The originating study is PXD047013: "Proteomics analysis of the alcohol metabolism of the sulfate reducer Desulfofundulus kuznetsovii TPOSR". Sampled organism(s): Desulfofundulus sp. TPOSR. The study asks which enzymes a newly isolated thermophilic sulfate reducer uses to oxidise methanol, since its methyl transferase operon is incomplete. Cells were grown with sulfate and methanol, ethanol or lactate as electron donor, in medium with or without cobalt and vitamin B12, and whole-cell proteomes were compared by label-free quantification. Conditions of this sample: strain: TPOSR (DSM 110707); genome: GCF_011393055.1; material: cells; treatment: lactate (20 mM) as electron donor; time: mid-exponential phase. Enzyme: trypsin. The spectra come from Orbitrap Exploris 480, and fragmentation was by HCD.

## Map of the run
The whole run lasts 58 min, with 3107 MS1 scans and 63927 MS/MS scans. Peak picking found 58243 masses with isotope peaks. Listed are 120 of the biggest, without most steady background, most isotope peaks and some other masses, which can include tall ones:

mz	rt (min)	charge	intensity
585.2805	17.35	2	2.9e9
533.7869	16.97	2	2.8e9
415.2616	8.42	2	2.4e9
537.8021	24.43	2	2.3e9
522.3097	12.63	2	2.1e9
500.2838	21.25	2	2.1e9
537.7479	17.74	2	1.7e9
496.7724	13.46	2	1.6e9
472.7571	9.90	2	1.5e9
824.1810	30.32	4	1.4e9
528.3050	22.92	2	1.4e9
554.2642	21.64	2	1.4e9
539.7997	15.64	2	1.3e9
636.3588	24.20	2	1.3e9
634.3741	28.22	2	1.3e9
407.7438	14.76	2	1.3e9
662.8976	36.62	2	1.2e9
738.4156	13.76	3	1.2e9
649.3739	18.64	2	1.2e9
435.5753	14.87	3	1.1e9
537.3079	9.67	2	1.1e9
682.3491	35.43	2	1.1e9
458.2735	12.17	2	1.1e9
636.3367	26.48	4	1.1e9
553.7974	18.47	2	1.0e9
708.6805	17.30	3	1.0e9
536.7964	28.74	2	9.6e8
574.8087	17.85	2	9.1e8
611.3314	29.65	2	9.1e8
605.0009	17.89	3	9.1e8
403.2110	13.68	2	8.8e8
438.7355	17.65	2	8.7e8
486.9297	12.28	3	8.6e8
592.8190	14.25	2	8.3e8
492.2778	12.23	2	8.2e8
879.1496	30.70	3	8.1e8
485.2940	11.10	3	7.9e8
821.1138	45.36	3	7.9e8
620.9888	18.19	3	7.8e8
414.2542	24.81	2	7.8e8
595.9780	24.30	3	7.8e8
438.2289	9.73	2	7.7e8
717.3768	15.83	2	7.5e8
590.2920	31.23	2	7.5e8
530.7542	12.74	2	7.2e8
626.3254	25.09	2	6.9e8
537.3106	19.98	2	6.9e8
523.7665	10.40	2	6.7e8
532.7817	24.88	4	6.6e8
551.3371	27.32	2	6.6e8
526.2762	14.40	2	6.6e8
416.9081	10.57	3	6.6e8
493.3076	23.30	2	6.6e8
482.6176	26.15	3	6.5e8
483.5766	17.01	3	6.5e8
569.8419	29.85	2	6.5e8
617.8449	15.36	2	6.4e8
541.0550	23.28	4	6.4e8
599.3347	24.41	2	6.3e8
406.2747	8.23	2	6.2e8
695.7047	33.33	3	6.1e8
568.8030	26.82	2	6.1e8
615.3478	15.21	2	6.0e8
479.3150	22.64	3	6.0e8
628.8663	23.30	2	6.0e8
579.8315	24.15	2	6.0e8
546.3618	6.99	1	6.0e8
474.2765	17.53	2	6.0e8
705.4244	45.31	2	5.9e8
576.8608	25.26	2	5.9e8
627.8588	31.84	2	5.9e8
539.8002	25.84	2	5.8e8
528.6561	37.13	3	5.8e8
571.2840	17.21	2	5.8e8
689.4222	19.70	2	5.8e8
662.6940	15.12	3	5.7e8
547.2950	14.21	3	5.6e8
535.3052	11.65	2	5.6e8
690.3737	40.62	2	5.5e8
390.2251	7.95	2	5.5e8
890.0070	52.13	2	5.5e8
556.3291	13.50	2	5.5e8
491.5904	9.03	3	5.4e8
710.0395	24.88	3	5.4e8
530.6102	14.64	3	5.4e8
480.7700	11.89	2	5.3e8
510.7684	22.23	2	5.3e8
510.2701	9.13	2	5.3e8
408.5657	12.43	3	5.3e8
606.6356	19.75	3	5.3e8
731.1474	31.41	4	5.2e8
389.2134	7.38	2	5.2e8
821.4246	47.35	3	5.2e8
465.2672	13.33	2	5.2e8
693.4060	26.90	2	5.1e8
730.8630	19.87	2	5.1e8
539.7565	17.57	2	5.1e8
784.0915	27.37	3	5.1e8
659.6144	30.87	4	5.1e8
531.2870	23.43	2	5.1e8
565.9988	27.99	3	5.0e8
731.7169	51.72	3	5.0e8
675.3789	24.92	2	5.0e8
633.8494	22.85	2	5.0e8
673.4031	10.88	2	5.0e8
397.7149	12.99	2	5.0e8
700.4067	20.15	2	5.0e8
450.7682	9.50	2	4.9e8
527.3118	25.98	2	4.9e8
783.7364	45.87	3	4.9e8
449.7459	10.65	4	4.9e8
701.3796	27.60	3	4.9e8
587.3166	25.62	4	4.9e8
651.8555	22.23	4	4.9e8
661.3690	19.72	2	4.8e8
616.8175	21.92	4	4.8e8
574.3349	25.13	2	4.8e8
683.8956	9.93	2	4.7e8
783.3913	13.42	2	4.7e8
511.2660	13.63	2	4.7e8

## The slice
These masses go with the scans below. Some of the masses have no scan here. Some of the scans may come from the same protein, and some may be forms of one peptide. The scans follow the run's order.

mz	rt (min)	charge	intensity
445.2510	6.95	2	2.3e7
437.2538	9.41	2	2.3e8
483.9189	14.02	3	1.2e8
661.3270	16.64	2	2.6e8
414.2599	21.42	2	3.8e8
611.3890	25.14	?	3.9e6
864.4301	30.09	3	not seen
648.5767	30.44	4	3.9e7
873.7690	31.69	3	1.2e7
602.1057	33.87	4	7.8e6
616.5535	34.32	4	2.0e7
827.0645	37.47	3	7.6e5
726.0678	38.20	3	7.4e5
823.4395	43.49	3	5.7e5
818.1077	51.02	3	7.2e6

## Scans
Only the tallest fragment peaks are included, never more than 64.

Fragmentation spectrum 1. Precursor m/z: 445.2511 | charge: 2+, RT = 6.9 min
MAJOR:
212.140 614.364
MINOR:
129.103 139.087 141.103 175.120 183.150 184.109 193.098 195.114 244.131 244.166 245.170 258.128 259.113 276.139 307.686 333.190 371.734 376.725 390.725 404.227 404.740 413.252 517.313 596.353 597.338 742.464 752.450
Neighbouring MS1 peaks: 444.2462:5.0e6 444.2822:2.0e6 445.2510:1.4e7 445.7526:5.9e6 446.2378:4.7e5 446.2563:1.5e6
First choice: M(+15.99)KPLAGSR(+14.02) (60%) or something else (40%)
From: Rubrerythrin (SAMN02745219_03239, A0A1M6LTK3, Desulfofundulus thermosubterraneus), if the peptide is right
Explained peaks: y_6 614.364 | b_2-CH4SO 212.140 | b_2 276.139 | precursor-CH4SO++ 413.252 | y_6++ 307.686 | y_4 404.227 | y_5 517.313 | y_6-NH3 597.338 | b_2-H2O 258.128 | y_7++ 371.734 | b_2-NH3 259.113 | y_3 333.190 | y_7 742.464 | y_6-H2O 596.353

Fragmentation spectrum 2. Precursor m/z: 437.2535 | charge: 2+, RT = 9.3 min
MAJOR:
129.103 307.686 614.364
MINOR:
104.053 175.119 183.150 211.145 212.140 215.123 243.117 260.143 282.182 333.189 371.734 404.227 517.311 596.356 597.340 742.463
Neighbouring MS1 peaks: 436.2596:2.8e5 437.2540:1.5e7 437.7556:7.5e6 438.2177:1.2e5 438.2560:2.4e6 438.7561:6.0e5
First choice: MKPLAGSR(+14.02) (45%) or something else (55%)
From: Rubrerythrin (SAMN02745219_03239, A0A1M6LTK3, Desulfofundulus thermosubterraneus), if the peptide is right
Explained peaks: y_6 614.364 | y_6++ 307.686 | y_4 404.227 | y_5 517.311 | b_2 260.143 | internal PL-CO 183.150 | M immonium 104.053 | y_7++ 371.734 | y_6-NH3 597.340 | internal PL 211.145 | y_3 333.189 | y_7 742.463 | b_2-NH3 243.117 | y_6-H2O 596.356 | internal PLA 282.182

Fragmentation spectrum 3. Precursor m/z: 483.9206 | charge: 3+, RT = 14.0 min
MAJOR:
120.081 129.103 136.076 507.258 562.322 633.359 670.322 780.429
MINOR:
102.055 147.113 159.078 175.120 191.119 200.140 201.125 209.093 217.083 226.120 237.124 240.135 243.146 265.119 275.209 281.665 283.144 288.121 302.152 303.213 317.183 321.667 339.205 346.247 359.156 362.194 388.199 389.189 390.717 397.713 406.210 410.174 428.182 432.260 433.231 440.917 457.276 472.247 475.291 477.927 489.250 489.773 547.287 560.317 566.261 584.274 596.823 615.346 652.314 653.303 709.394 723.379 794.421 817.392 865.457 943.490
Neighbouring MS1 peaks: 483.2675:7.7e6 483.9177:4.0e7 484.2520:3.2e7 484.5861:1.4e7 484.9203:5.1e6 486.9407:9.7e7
First choice: NKYTYFASEAKK (99%)
From: Rubrerythrin (SAMN02745219_03239, A0A1M6LTK3, Desulfofundulus thermosubterraneus)
Explained peaks: F immonium 120.081 | Y immonium 136.076 | y_1-H2O 129.103 | y_6 633.359 | y_5 562.322 | b_5 670.322 | y_7 780.429 | b_4 507.258 | y_3 346.247 | internal AK 200.140 | y_4 475.291 | b_6 817.392 | y_5++ 281.665 | y_2 275.209 | b_4-H2O 489.250 | b_3 406.210 | y_8++ 472.247 | y_7++ 390.717 | internal ASE 288.121 | b_2 243.146 | internal YT-CO 237.124 | y_1 147.113 | y_6++ 317.183 | y_6-H2O 615.346 | y_8 943.490 | internal ASEA 359.156 | internal YTY-H2O 410.174 | b_2-NH3 226.120 | internal YT 265.119 | E immonium 102.055 | internal AS 159.078 | internal SE 217.083 | b_3-H2O 388.199 | internal YTY 428.182 | y_4-H2O 457.276
Probably mixed in: EKVDIAAYQEKR, 3+, precursor 483.93. Ions: y_1 175.120 | y_2 303.213 | y_3 432.260 | y_4 560.317 | y_5 723.379 | y_6 794.421 | y_7 865.457

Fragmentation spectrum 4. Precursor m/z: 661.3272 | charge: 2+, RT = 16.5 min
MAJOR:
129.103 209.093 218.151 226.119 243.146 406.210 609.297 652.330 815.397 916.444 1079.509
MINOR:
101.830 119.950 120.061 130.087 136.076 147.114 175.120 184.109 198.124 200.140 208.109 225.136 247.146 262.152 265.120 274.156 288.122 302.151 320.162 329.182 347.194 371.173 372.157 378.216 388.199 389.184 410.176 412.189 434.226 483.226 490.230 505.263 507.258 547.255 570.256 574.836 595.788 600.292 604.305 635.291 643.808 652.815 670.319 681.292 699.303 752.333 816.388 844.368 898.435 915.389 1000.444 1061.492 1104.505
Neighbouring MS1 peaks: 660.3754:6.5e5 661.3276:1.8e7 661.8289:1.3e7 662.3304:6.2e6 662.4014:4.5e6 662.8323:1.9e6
Compared with scan 3, this peptide measures about 128.10 Da lighter. Recurring here: scan 3's b_2, b_3, b_4, b_5 and y_1. Moved by the same mass: scan 3's y_3 to 218.151 (y_2 here), y_4 to 347.194 (y_3 here), y_5 to 434.226 (y_4 here), y_6 to 505.263 (y_5 here), y_7 to 652.330 (y_6 here).
First choice: NKYTYFASEAK (99%)
From: Rubrerythrin (SAMN02745219_03239, A0A1M6LTK3, Desulfofundulus thermosubterraneus)
Explained peaks: y_9 1079.509 | y_8 916.444 | y_1-H2O 129.103 | b_2-NH3 226.119 | y_7 815.397 | b_2 243.146 | y_6 652.330 | b_3 406.210 | y_2 218.151 | y_5 505.263 | y_10++ 604.305 | precursor-NH3++ 652.815 | y_4 434.226 | b_3-H2O 388.199 | y_1 147.114 | b_3-NH3 389.184 | y_9-H2O 1061.492 | b_2-H2O 225.136 | y_3 347.194 | b_4 507.258 | y_1-NH3 130.087 | y_8-H2O 898.435 | Y immonium 136.076 | b_9 1104.505 | internal TYFA 483.226 | internal TYF 412.189 | y_2-H2O 200.140 | b_5 670.319 | y_3-H2O 329.182 | y_10-NH3++ 595.788 | a_3 378.216 | internal YT 265.120 | b_4-NH3 490.230 | internal ASE 288.122

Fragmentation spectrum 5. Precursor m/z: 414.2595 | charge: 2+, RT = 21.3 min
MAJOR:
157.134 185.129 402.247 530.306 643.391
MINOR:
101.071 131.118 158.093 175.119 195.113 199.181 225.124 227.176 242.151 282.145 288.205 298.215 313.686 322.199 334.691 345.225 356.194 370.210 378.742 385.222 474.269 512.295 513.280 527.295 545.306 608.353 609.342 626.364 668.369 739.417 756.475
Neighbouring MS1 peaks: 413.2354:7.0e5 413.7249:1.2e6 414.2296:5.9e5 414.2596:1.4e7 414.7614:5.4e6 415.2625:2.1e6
First choice: ALLQNLR (99%)
From: Rubrerythrin (SAMN02745219_03239, A0A1M6LTK3, Desulfofundulus thermosubterraneus)
Explained peaks: y_5 643.391 | y_4 530.306 | a_2 157.134 | b_2 185.129 | y_3 402.247 | y_4-NH3 513.280 | y_1 175.119 | y_5++ 322.199 | internal LL-CO 199.181 | internal LQ 242.151 | y_5-NH3 626.364 | y_6 756.475 | y_4-H2O 512.295 | y_2 288.205 | y_3-NH3 385.222 | y_5-NH3++ 313.686 | internal LQN 356.194 | b_3 298.215 | internal LL 227.176 | y_1-NH3 158.093 | y_6++ 378.742 | Q immonium 101.071

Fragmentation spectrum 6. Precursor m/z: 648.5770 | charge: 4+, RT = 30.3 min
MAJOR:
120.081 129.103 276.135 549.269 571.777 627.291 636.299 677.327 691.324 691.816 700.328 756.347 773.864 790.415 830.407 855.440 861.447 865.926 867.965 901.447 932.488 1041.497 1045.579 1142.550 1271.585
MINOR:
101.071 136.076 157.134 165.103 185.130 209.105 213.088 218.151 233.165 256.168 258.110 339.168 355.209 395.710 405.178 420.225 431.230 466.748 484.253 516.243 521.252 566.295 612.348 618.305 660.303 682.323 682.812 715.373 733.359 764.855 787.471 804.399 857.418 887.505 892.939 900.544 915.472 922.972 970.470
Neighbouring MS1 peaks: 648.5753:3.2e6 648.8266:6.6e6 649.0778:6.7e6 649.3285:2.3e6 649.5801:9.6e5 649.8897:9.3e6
First choice: KAGYEQIAAIFQETADNEKEHAK (99%)
From: Rubrerythrin (SAMN02745219_03239, A0A1M6LTK3, Desulfofundulus thermosubterraneus)
Explained peaks: y_13++ 773.864 | b_6 677.327 | b_9 932.488 | F immonium 120.081 | y_12-NH3++ 691.816 | y_11++ 636.299 | y_15++ 865.926 | y_1-H2O 129.103 | b_7 790.415 | y_12++ 700.328 | y_14++ 830.407 | y_16++ 901.447 | b_8 861.447 | internal FQ 276.135 | y_10 1142.550 | y_12-H2O++ 691.324 | b_10 1045.579 | y_10++ 571.777 | y_11 1271.585 | y_11-H2O++ 627.291 | y_9 1041.497 | b_5 549.269 | y_7 855.440 | y_8 970.470 | b_8++ 431.230 | internal IA-CO 157.134 | Q immonium 101.071 | b_6++ 339.168 | y_3 355.209 | y_9++ 521.252 | b_6-NH3 660.303 | y_13+++ 516.243 | y_2 218.151 | Y immonium 136.076 | y_4 484.253 | y_13-H2O++ 764.855 | b_9++ 466.748 | internal HA 209.105 | y_5 612.348 | internal IA 185.130 | internal IAA 256.168 | internal FQE 405.178 | internal EQ 258.110 | b_7++ 395.710 | y_16-NH3++ 892.939 | y_15-NH3++ 857.418 | b_9-NH3 915.472 | b_4 420.225

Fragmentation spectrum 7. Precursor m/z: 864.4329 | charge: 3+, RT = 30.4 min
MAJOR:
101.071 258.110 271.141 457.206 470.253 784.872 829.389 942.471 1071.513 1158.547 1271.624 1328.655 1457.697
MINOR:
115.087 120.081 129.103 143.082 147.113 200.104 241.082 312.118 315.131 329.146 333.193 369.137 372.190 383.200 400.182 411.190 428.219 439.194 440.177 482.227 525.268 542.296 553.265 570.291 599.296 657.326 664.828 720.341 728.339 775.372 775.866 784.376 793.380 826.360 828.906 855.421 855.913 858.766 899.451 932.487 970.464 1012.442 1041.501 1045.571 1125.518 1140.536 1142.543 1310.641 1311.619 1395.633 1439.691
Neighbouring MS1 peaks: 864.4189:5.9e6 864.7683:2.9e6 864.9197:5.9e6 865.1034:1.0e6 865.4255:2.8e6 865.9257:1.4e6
The same neutral mass as scan 6, at another charge and at about the same time. Recurring here: that scan's b_9, b_10, y_7, y_8, y_9 and y_10.
First choice: KAGYEQIAAIFQETADNEKEHAK (90%)
From: Rubrerythrin (SAMN02745219_03239, A0A1M6LTK3, Desulfofundulus thermosubterraneus)
Explained peaks: Q immonium 101.071 | b_10 1045.571 | y_7 855.421 | b_9 932.487 | y_1-H2O 129.103 | b_3-H2O++ 120.081 | y_1 147.113 | y_10 1142.543 | precursor-NH3+++ 858.766 | y_7++ 428.219 | y_9 1041.501 | y_8 970.464 | y_10-NH3 1125.518

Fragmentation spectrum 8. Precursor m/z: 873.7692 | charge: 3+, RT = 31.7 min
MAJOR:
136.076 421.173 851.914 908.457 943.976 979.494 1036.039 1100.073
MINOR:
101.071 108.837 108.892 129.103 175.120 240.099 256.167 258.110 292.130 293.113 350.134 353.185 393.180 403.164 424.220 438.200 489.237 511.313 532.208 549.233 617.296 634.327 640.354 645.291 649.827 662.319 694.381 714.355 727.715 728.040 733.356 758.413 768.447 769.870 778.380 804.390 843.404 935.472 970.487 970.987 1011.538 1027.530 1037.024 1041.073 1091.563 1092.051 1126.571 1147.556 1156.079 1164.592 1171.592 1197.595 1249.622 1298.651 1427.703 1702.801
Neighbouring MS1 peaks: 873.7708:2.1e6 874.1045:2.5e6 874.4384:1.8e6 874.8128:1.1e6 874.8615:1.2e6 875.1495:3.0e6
First choice: AGYEQIAAIFQETADNEKEHAKR (99%)
From: Rubrerythrin (SAMN02745219_03239, A0A1M6LTK3, Desulfofundulus thermosubterraneus)
Explained peaks: y_17++ 979.494 | y_16++ 943.976 | y_18++ 1036.039 | Y immonium 136.076 | y_14++ 851.914 | y_19++ 1100.073 | y_15++ 908.457 | b_4 421.173 | b_5 549.233 | y_20++ 1164.592 | y_19-NH3++ 1091.563 | b_3 292.130 | y_1 175.120 | y_8 1011.538 | b_6 662.319 | internal YE 293.113 | y_17-NH3++ 970.987 | y_4 511.313 | internal EQ 258.110 | y_12 1427.703 | y_13++ 778.380 | y_11 1298.651 | y_10 1197.595 | y_20-NH3++ 1156.079 | y_12++ 714.355 | y_9 1126.571 | b_6-NH3 645.291 | b_7 733.356 | b_5-NH3 532.208 | a_4 393.180 | y_13-NH3++ 769.870 | y_5 640.354 | y_17-H2O++ 970.487 | y_11++ 649.827 | b_8 804.390 | y_14-NH3++ 843.404 | internal GYE 350.134 | internal EQ-H2O 240.099 | y_14 1702.801 | b_4-H2O 403.164 | y_18-NH3++ 1027.530 | a_2 101.071 | internal IAA 256.167 | y_6 768.447 | y_16-NH3++ 935.472

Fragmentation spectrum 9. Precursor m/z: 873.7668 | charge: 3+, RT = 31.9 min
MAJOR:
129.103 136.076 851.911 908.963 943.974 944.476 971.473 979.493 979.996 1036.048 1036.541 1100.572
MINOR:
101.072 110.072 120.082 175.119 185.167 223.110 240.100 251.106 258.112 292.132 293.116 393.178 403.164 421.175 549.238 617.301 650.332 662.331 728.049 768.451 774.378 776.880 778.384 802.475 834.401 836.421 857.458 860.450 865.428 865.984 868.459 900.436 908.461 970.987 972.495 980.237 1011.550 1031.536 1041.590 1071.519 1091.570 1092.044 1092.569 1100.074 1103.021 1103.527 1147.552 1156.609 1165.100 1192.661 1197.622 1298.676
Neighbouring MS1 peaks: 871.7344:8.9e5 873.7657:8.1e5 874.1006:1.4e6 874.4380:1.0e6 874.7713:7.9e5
The same precursor as scan 8 and at about the same time. The peaks in common include that scan's y_11, y_13++, y_14++, y_15++, y_16++, y_17++, y_18++ and y_19++.
First choice: AGYEQIAAIFQETADNEKEHAKR (99%)
From: Rubrerythrin (SAMN02745219_03239, A0A1M6LTK3, Desulfofundulus thermosubterraneus)
Explained peaks: Y immonium 136.076 | y_18++ isotope 1036.541 | y_17++ 979.493 | y_15++ isotope 908.963 | y_19++ isotope 1100.572 | y_14++ 851.911 | y_18++ 1036.048 | y_16++ 943.974 | b_4 421.175 | y_1 175.119 | y_19++ 1100.074 | y_15++ 908.461 | b_5 549.238 | b_3 292.132 | b_6 662.331 | y_19-NH3++ 1091.570 | y_8 1011.550 | F immonium 120.082 | y_11 1298.676 | y_13++ 778.384 | b_9-NH3 900.436 | y_17-NH3++ 970.987 | y_10 1197.622 | H immonium 110.072 | a_4 393.178 | a_2 101.072 | b_4-H2O 403.164 | y_6 768.451

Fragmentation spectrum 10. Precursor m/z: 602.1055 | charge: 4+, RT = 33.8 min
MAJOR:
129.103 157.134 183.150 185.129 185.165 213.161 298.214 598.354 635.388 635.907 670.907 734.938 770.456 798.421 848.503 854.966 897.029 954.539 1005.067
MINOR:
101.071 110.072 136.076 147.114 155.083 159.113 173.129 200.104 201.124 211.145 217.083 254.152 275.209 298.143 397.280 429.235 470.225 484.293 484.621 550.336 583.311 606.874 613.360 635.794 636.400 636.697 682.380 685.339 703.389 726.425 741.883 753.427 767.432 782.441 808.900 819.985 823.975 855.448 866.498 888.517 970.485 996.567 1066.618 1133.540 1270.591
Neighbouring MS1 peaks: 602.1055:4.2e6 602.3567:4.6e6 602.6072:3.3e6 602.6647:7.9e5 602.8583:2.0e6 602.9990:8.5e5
First choice: AIIVTDPGVAQAGIADRVAQALKK (99%)
From: Iron-containing alcohol dehydrogenase (GFC01_10190, A0A6N7IR89, Desulfofundulus thermobenzoicus)
Explained peaks: y_18+++ 598.354 | a_2 157.134 | y_18++ 897.029 | y_15++ 770.456 | y_13++ 670.907 | y_12++ 635.388 | b_2 185.129 | y_20++ 1005.067 | internal IV-CO 185.165 | y_14++ 734.938 | y_1-H2O 129.103 | b_3 298.214 | internal IV 213.161 | y_19++ 954.539 | y_17++ 848.503 | y_14-NH3++ 726.425 | b_8 767.432 | y_1 147.114 | internal AQ 200.104 | y_2 275.209 | y_10++ 550.336 | y_16++ 819.985 | b_6 613.360 | b_4 397.280 | internal IVTD 429.235 | internal VT 201.124 | internal PG 155.083 | y_11++ 606.874 | y_19+++ 636.697 | y_18-NH3++ 888.517 | internal VT-CO 173.129 | Q immonium 101.071 | b_9 866.498 | internal TD 217.083 | internal PGV 254.152

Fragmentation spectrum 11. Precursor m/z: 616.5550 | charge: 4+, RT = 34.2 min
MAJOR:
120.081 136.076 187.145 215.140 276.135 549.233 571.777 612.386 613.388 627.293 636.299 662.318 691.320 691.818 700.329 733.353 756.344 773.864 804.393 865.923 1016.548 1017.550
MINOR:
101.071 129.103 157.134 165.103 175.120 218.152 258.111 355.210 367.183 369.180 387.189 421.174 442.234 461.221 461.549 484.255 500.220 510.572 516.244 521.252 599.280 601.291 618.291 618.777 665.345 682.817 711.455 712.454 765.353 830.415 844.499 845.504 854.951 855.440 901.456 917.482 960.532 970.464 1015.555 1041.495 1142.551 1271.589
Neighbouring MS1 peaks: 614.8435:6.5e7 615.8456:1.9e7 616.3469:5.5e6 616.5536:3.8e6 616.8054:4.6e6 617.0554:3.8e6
Against scan 7, this peptide measures about 128.09 Da lighter. Recurring here: scan 7's y_7, y_8, y_9 and y_10. Moved by the same mass: that scan's b_9 to 804.393 (b_8 here), b_10 to 917.482 (b_9 here).
First choice: AGYEQIAAIFQETADNEKEHAK (99%)
From: Rubrerythrin (SAMN02745219_03239, A0A1M6LTK3, Desulfofundulus thermosubterraneus)
Explained peaks: F immonium 120.081 | y_13++ 773.864 | y_12-NH3++ 691.818 | b_8 804.393 | y_11++ 636.299 | y_10++ 571.777 | y_12++ 700.329 | y_12-H2O++ 691.320 | Y immonium 136.076 | y_15++ 865.923 | y_11-H2O++ 627.293 | b_7 733.353 | internal FQ 276.135 | b_6 662.318 | b_5 549.233 | a_2 101.071 | y_14++ 830.415 | b_9 917.482 | y_8 970.464 | internal EKE 387.189 | y_10 1142.551 | y_9 1041.495 | y_7 855.440 | y_11 1271.589 | internal EQ 258.111 | y_3 355.210 | y_13+++ 516.244 | y_13-NH3++ 765.353 | y_9++ 521.252 | b_4 421.174 | y_16++ 901.456 | y_2 218.152 | y_1-H2O 129.103 | y_4 484.255 | internal EQIA 442.234 | internal EKE-H2O 369.180 | y_16+++ 601.291

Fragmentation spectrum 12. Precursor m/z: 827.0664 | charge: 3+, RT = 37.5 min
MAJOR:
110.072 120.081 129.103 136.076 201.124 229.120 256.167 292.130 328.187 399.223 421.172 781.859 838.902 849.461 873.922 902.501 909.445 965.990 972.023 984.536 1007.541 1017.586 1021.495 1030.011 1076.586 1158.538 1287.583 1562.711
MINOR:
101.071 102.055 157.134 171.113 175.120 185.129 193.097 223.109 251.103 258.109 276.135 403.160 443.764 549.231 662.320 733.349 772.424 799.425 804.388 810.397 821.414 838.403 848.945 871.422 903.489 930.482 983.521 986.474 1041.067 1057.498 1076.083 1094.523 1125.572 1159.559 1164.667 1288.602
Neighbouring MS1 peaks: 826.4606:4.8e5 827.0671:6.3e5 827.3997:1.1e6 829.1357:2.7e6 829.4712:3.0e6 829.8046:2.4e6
Relative to scan 11, the neutral mass is about 15.99 Da heavier. Recurring here: that scan's b_4, b_5, b_6, b_7 and b_8. Shifted by that mass, divided by the ion's charge: scan 11's y_7 to 871.422, y_9 to 1057.498, y_10 to 1158.538, y_11 to 1287.583, y_13++ to 781.859.
First choice: AGYEQIAAIFQETADNEKEH(+15.99)AK (65%) or something else (35%)
From: Rubrerythrin (SAMN02745219_03239, A0A1M6LTK3, Desulfofundulus thermosubterraneus), if the peptide is right
Explained peaks: Y immonium 136.076 | y_16++ 909.445 | y_13++ 781.859 | y_15++ 873.922 | y_1-H2O 129.103 | y_17++ 965.990 | F immonium 120.081 | y_2-NH3 201.124 | b_4 421.172 | H immonium 110.072 | y_11 1287.583 | y_18-NH3++ 1021.495 | y_14++ isotope 838.902 | internal IAA 256.167 | b_3 292.130 | y_10 1158.538 | y_18++ 1030.011 | y_13 1562.711 | y_14++ 838.403 | b_7 733.349 | internal EQ 258.109 | b_5 549.231 | a_2 101.071 | internal FQ 276.135 | y_9 1057.498 | b_8 804.388 | internal IA-CO 157.134 | y_19++ 1094.523 | y_7 871.422 | E immonium 102.055 | internal IA 185.129 | b_6 662.320 | b_4-H2O 403.160

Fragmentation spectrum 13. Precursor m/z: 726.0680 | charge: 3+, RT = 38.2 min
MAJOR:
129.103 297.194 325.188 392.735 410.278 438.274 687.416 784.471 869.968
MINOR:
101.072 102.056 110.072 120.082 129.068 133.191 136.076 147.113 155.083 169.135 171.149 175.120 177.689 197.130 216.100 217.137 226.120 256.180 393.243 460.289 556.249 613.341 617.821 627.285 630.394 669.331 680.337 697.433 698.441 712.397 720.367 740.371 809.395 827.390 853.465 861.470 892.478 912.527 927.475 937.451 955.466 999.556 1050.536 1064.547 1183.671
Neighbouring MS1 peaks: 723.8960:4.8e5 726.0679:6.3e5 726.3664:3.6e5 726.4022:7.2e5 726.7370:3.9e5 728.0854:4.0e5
First choice: AGPVIPPTMEALSQPGGIATLR (99%)
From: Putative MFS transporter, AGZA family, xanthine/uracil permease (SAMN02745219_02438, A0A1M6IW57, Desulfofundulus thermosubterraneus)
Explained peaks: y_8 784.471 | y_17++ 869.968 | b_4 325.188 | b_5 438.274 | a_5 410.278 | y_8++ 392.735 | a_4 297.194 | y_7 687.416 | y_10 999.556 | internal PPTMEA 627.285 | a_2 101.072 | b_11 1064.547 | b_3 226.120 | internal PV-CO 169.135 | y_9 912.527 | y_6 630.394 | E immonium 102.056 | y_12 1183.671 | y_1 175.120 | y_4 460.289 | b_2 129.068 | internal SQ 216.100 | internal GP 155.083 | internal PV 197.130

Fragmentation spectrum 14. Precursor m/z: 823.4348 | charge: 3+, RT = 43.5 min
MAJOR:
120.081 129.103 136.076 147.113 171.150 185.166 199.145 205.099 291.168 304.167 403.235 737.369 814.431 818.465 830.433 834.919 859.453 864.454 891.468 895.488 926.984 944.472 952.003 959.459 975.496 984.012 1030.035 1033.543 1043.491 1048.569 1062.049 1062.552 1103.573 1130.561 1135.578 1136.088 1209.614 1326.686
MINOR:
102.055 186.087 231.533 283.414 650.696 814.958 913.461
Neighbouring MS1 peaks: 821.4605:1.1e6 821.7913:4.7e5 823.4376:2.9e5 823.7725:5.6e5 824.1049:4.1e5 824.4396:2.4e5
First choice: unknown

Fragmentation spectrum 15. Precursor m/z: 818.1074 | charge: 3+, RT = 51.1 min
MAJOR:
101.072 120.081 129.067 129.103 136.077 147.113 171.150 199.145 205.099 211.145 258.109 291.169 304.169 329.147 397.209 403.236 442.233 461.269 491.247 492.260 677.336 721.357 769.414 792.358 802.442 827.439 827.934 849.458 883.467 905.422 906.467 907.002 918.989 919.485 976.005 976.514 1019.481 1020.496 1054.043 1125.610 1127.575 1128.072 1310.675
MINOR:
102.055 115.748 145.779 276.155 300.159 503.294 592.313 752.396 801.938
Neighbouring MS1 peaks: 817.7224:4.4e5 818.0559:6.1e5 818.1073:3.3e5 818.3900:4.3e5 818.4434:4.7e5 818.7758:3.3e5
First choice: unidentified

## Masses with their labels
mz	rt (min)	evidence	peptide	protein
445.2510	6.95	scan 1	M(+15.99)KPLAGSR(+14.02) (uncertain)	Rubrerythrin (A0A1M6LTK3), if the peptide is right
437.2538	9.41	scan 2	MKPLAGSR(+14.02) (only a guess)	Rubrerythrin (A0A1M6LTK3), if the peptide is right
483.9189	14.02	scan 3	NKYTYFASEAKK	Rubrerythrin (A0A1M6LTK3)
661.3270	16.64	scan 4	NKYTYFASEAK	Rubrerythrin (A0A1M6LTK3)
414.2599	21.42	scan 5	ALLQNLR	Rubrerythrin (A0A1M6LTK3)
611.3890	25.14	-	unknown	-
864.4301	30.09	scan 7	KAGYEQIAAIFQETADNEKEHAK	Rubrerythrin (A0A1M6LTK3)
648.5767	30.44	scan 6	KAGYEQIAAIFQETADNEKEHAK	Rubrerythrin (A0A1M6LTK3)
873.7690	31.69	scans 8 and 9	AGYEQIAAIFQETADNEKEHAKR	Rubrerythrin (A0A1M6LTK3)
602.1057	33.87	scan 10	AIIVTDPGVAQAGIADRVAQALKK	Iron-containing alcohol dehydrogenase (A0A6N7IR89)
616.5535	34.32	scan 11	AGYEQIAAIFQETADNEKEHAK	Rubrerythrin (A0A1M6LTK3)
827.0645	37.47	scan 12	AGYEQIAAIFQETADNEKEH(+15.99)AK (uncertain)	Rubrerythrin (A0A1M6LTK3), if the peptide is right
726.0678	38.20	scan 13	AGPVIPPTMEALSQPGGIATLR	Putative MFS transporter, AGZA family, xanthine/uracil permease (A0A1M6IW57)
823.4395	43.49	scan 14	unknown	-
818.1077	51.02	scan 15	unknown	-

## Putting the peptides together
- Scans 3, 4, 5, 6, 7, 8, 9 and 11: 6 peptides of Rubrerythrin (SAMN02745219_03239, A0A1M6LTK3, Desulfofundulus thermosubterraneus). These scans cover residues 25-59 and 124-130 of its 178 residues. Scans 1, 2 and 12 may belong here too.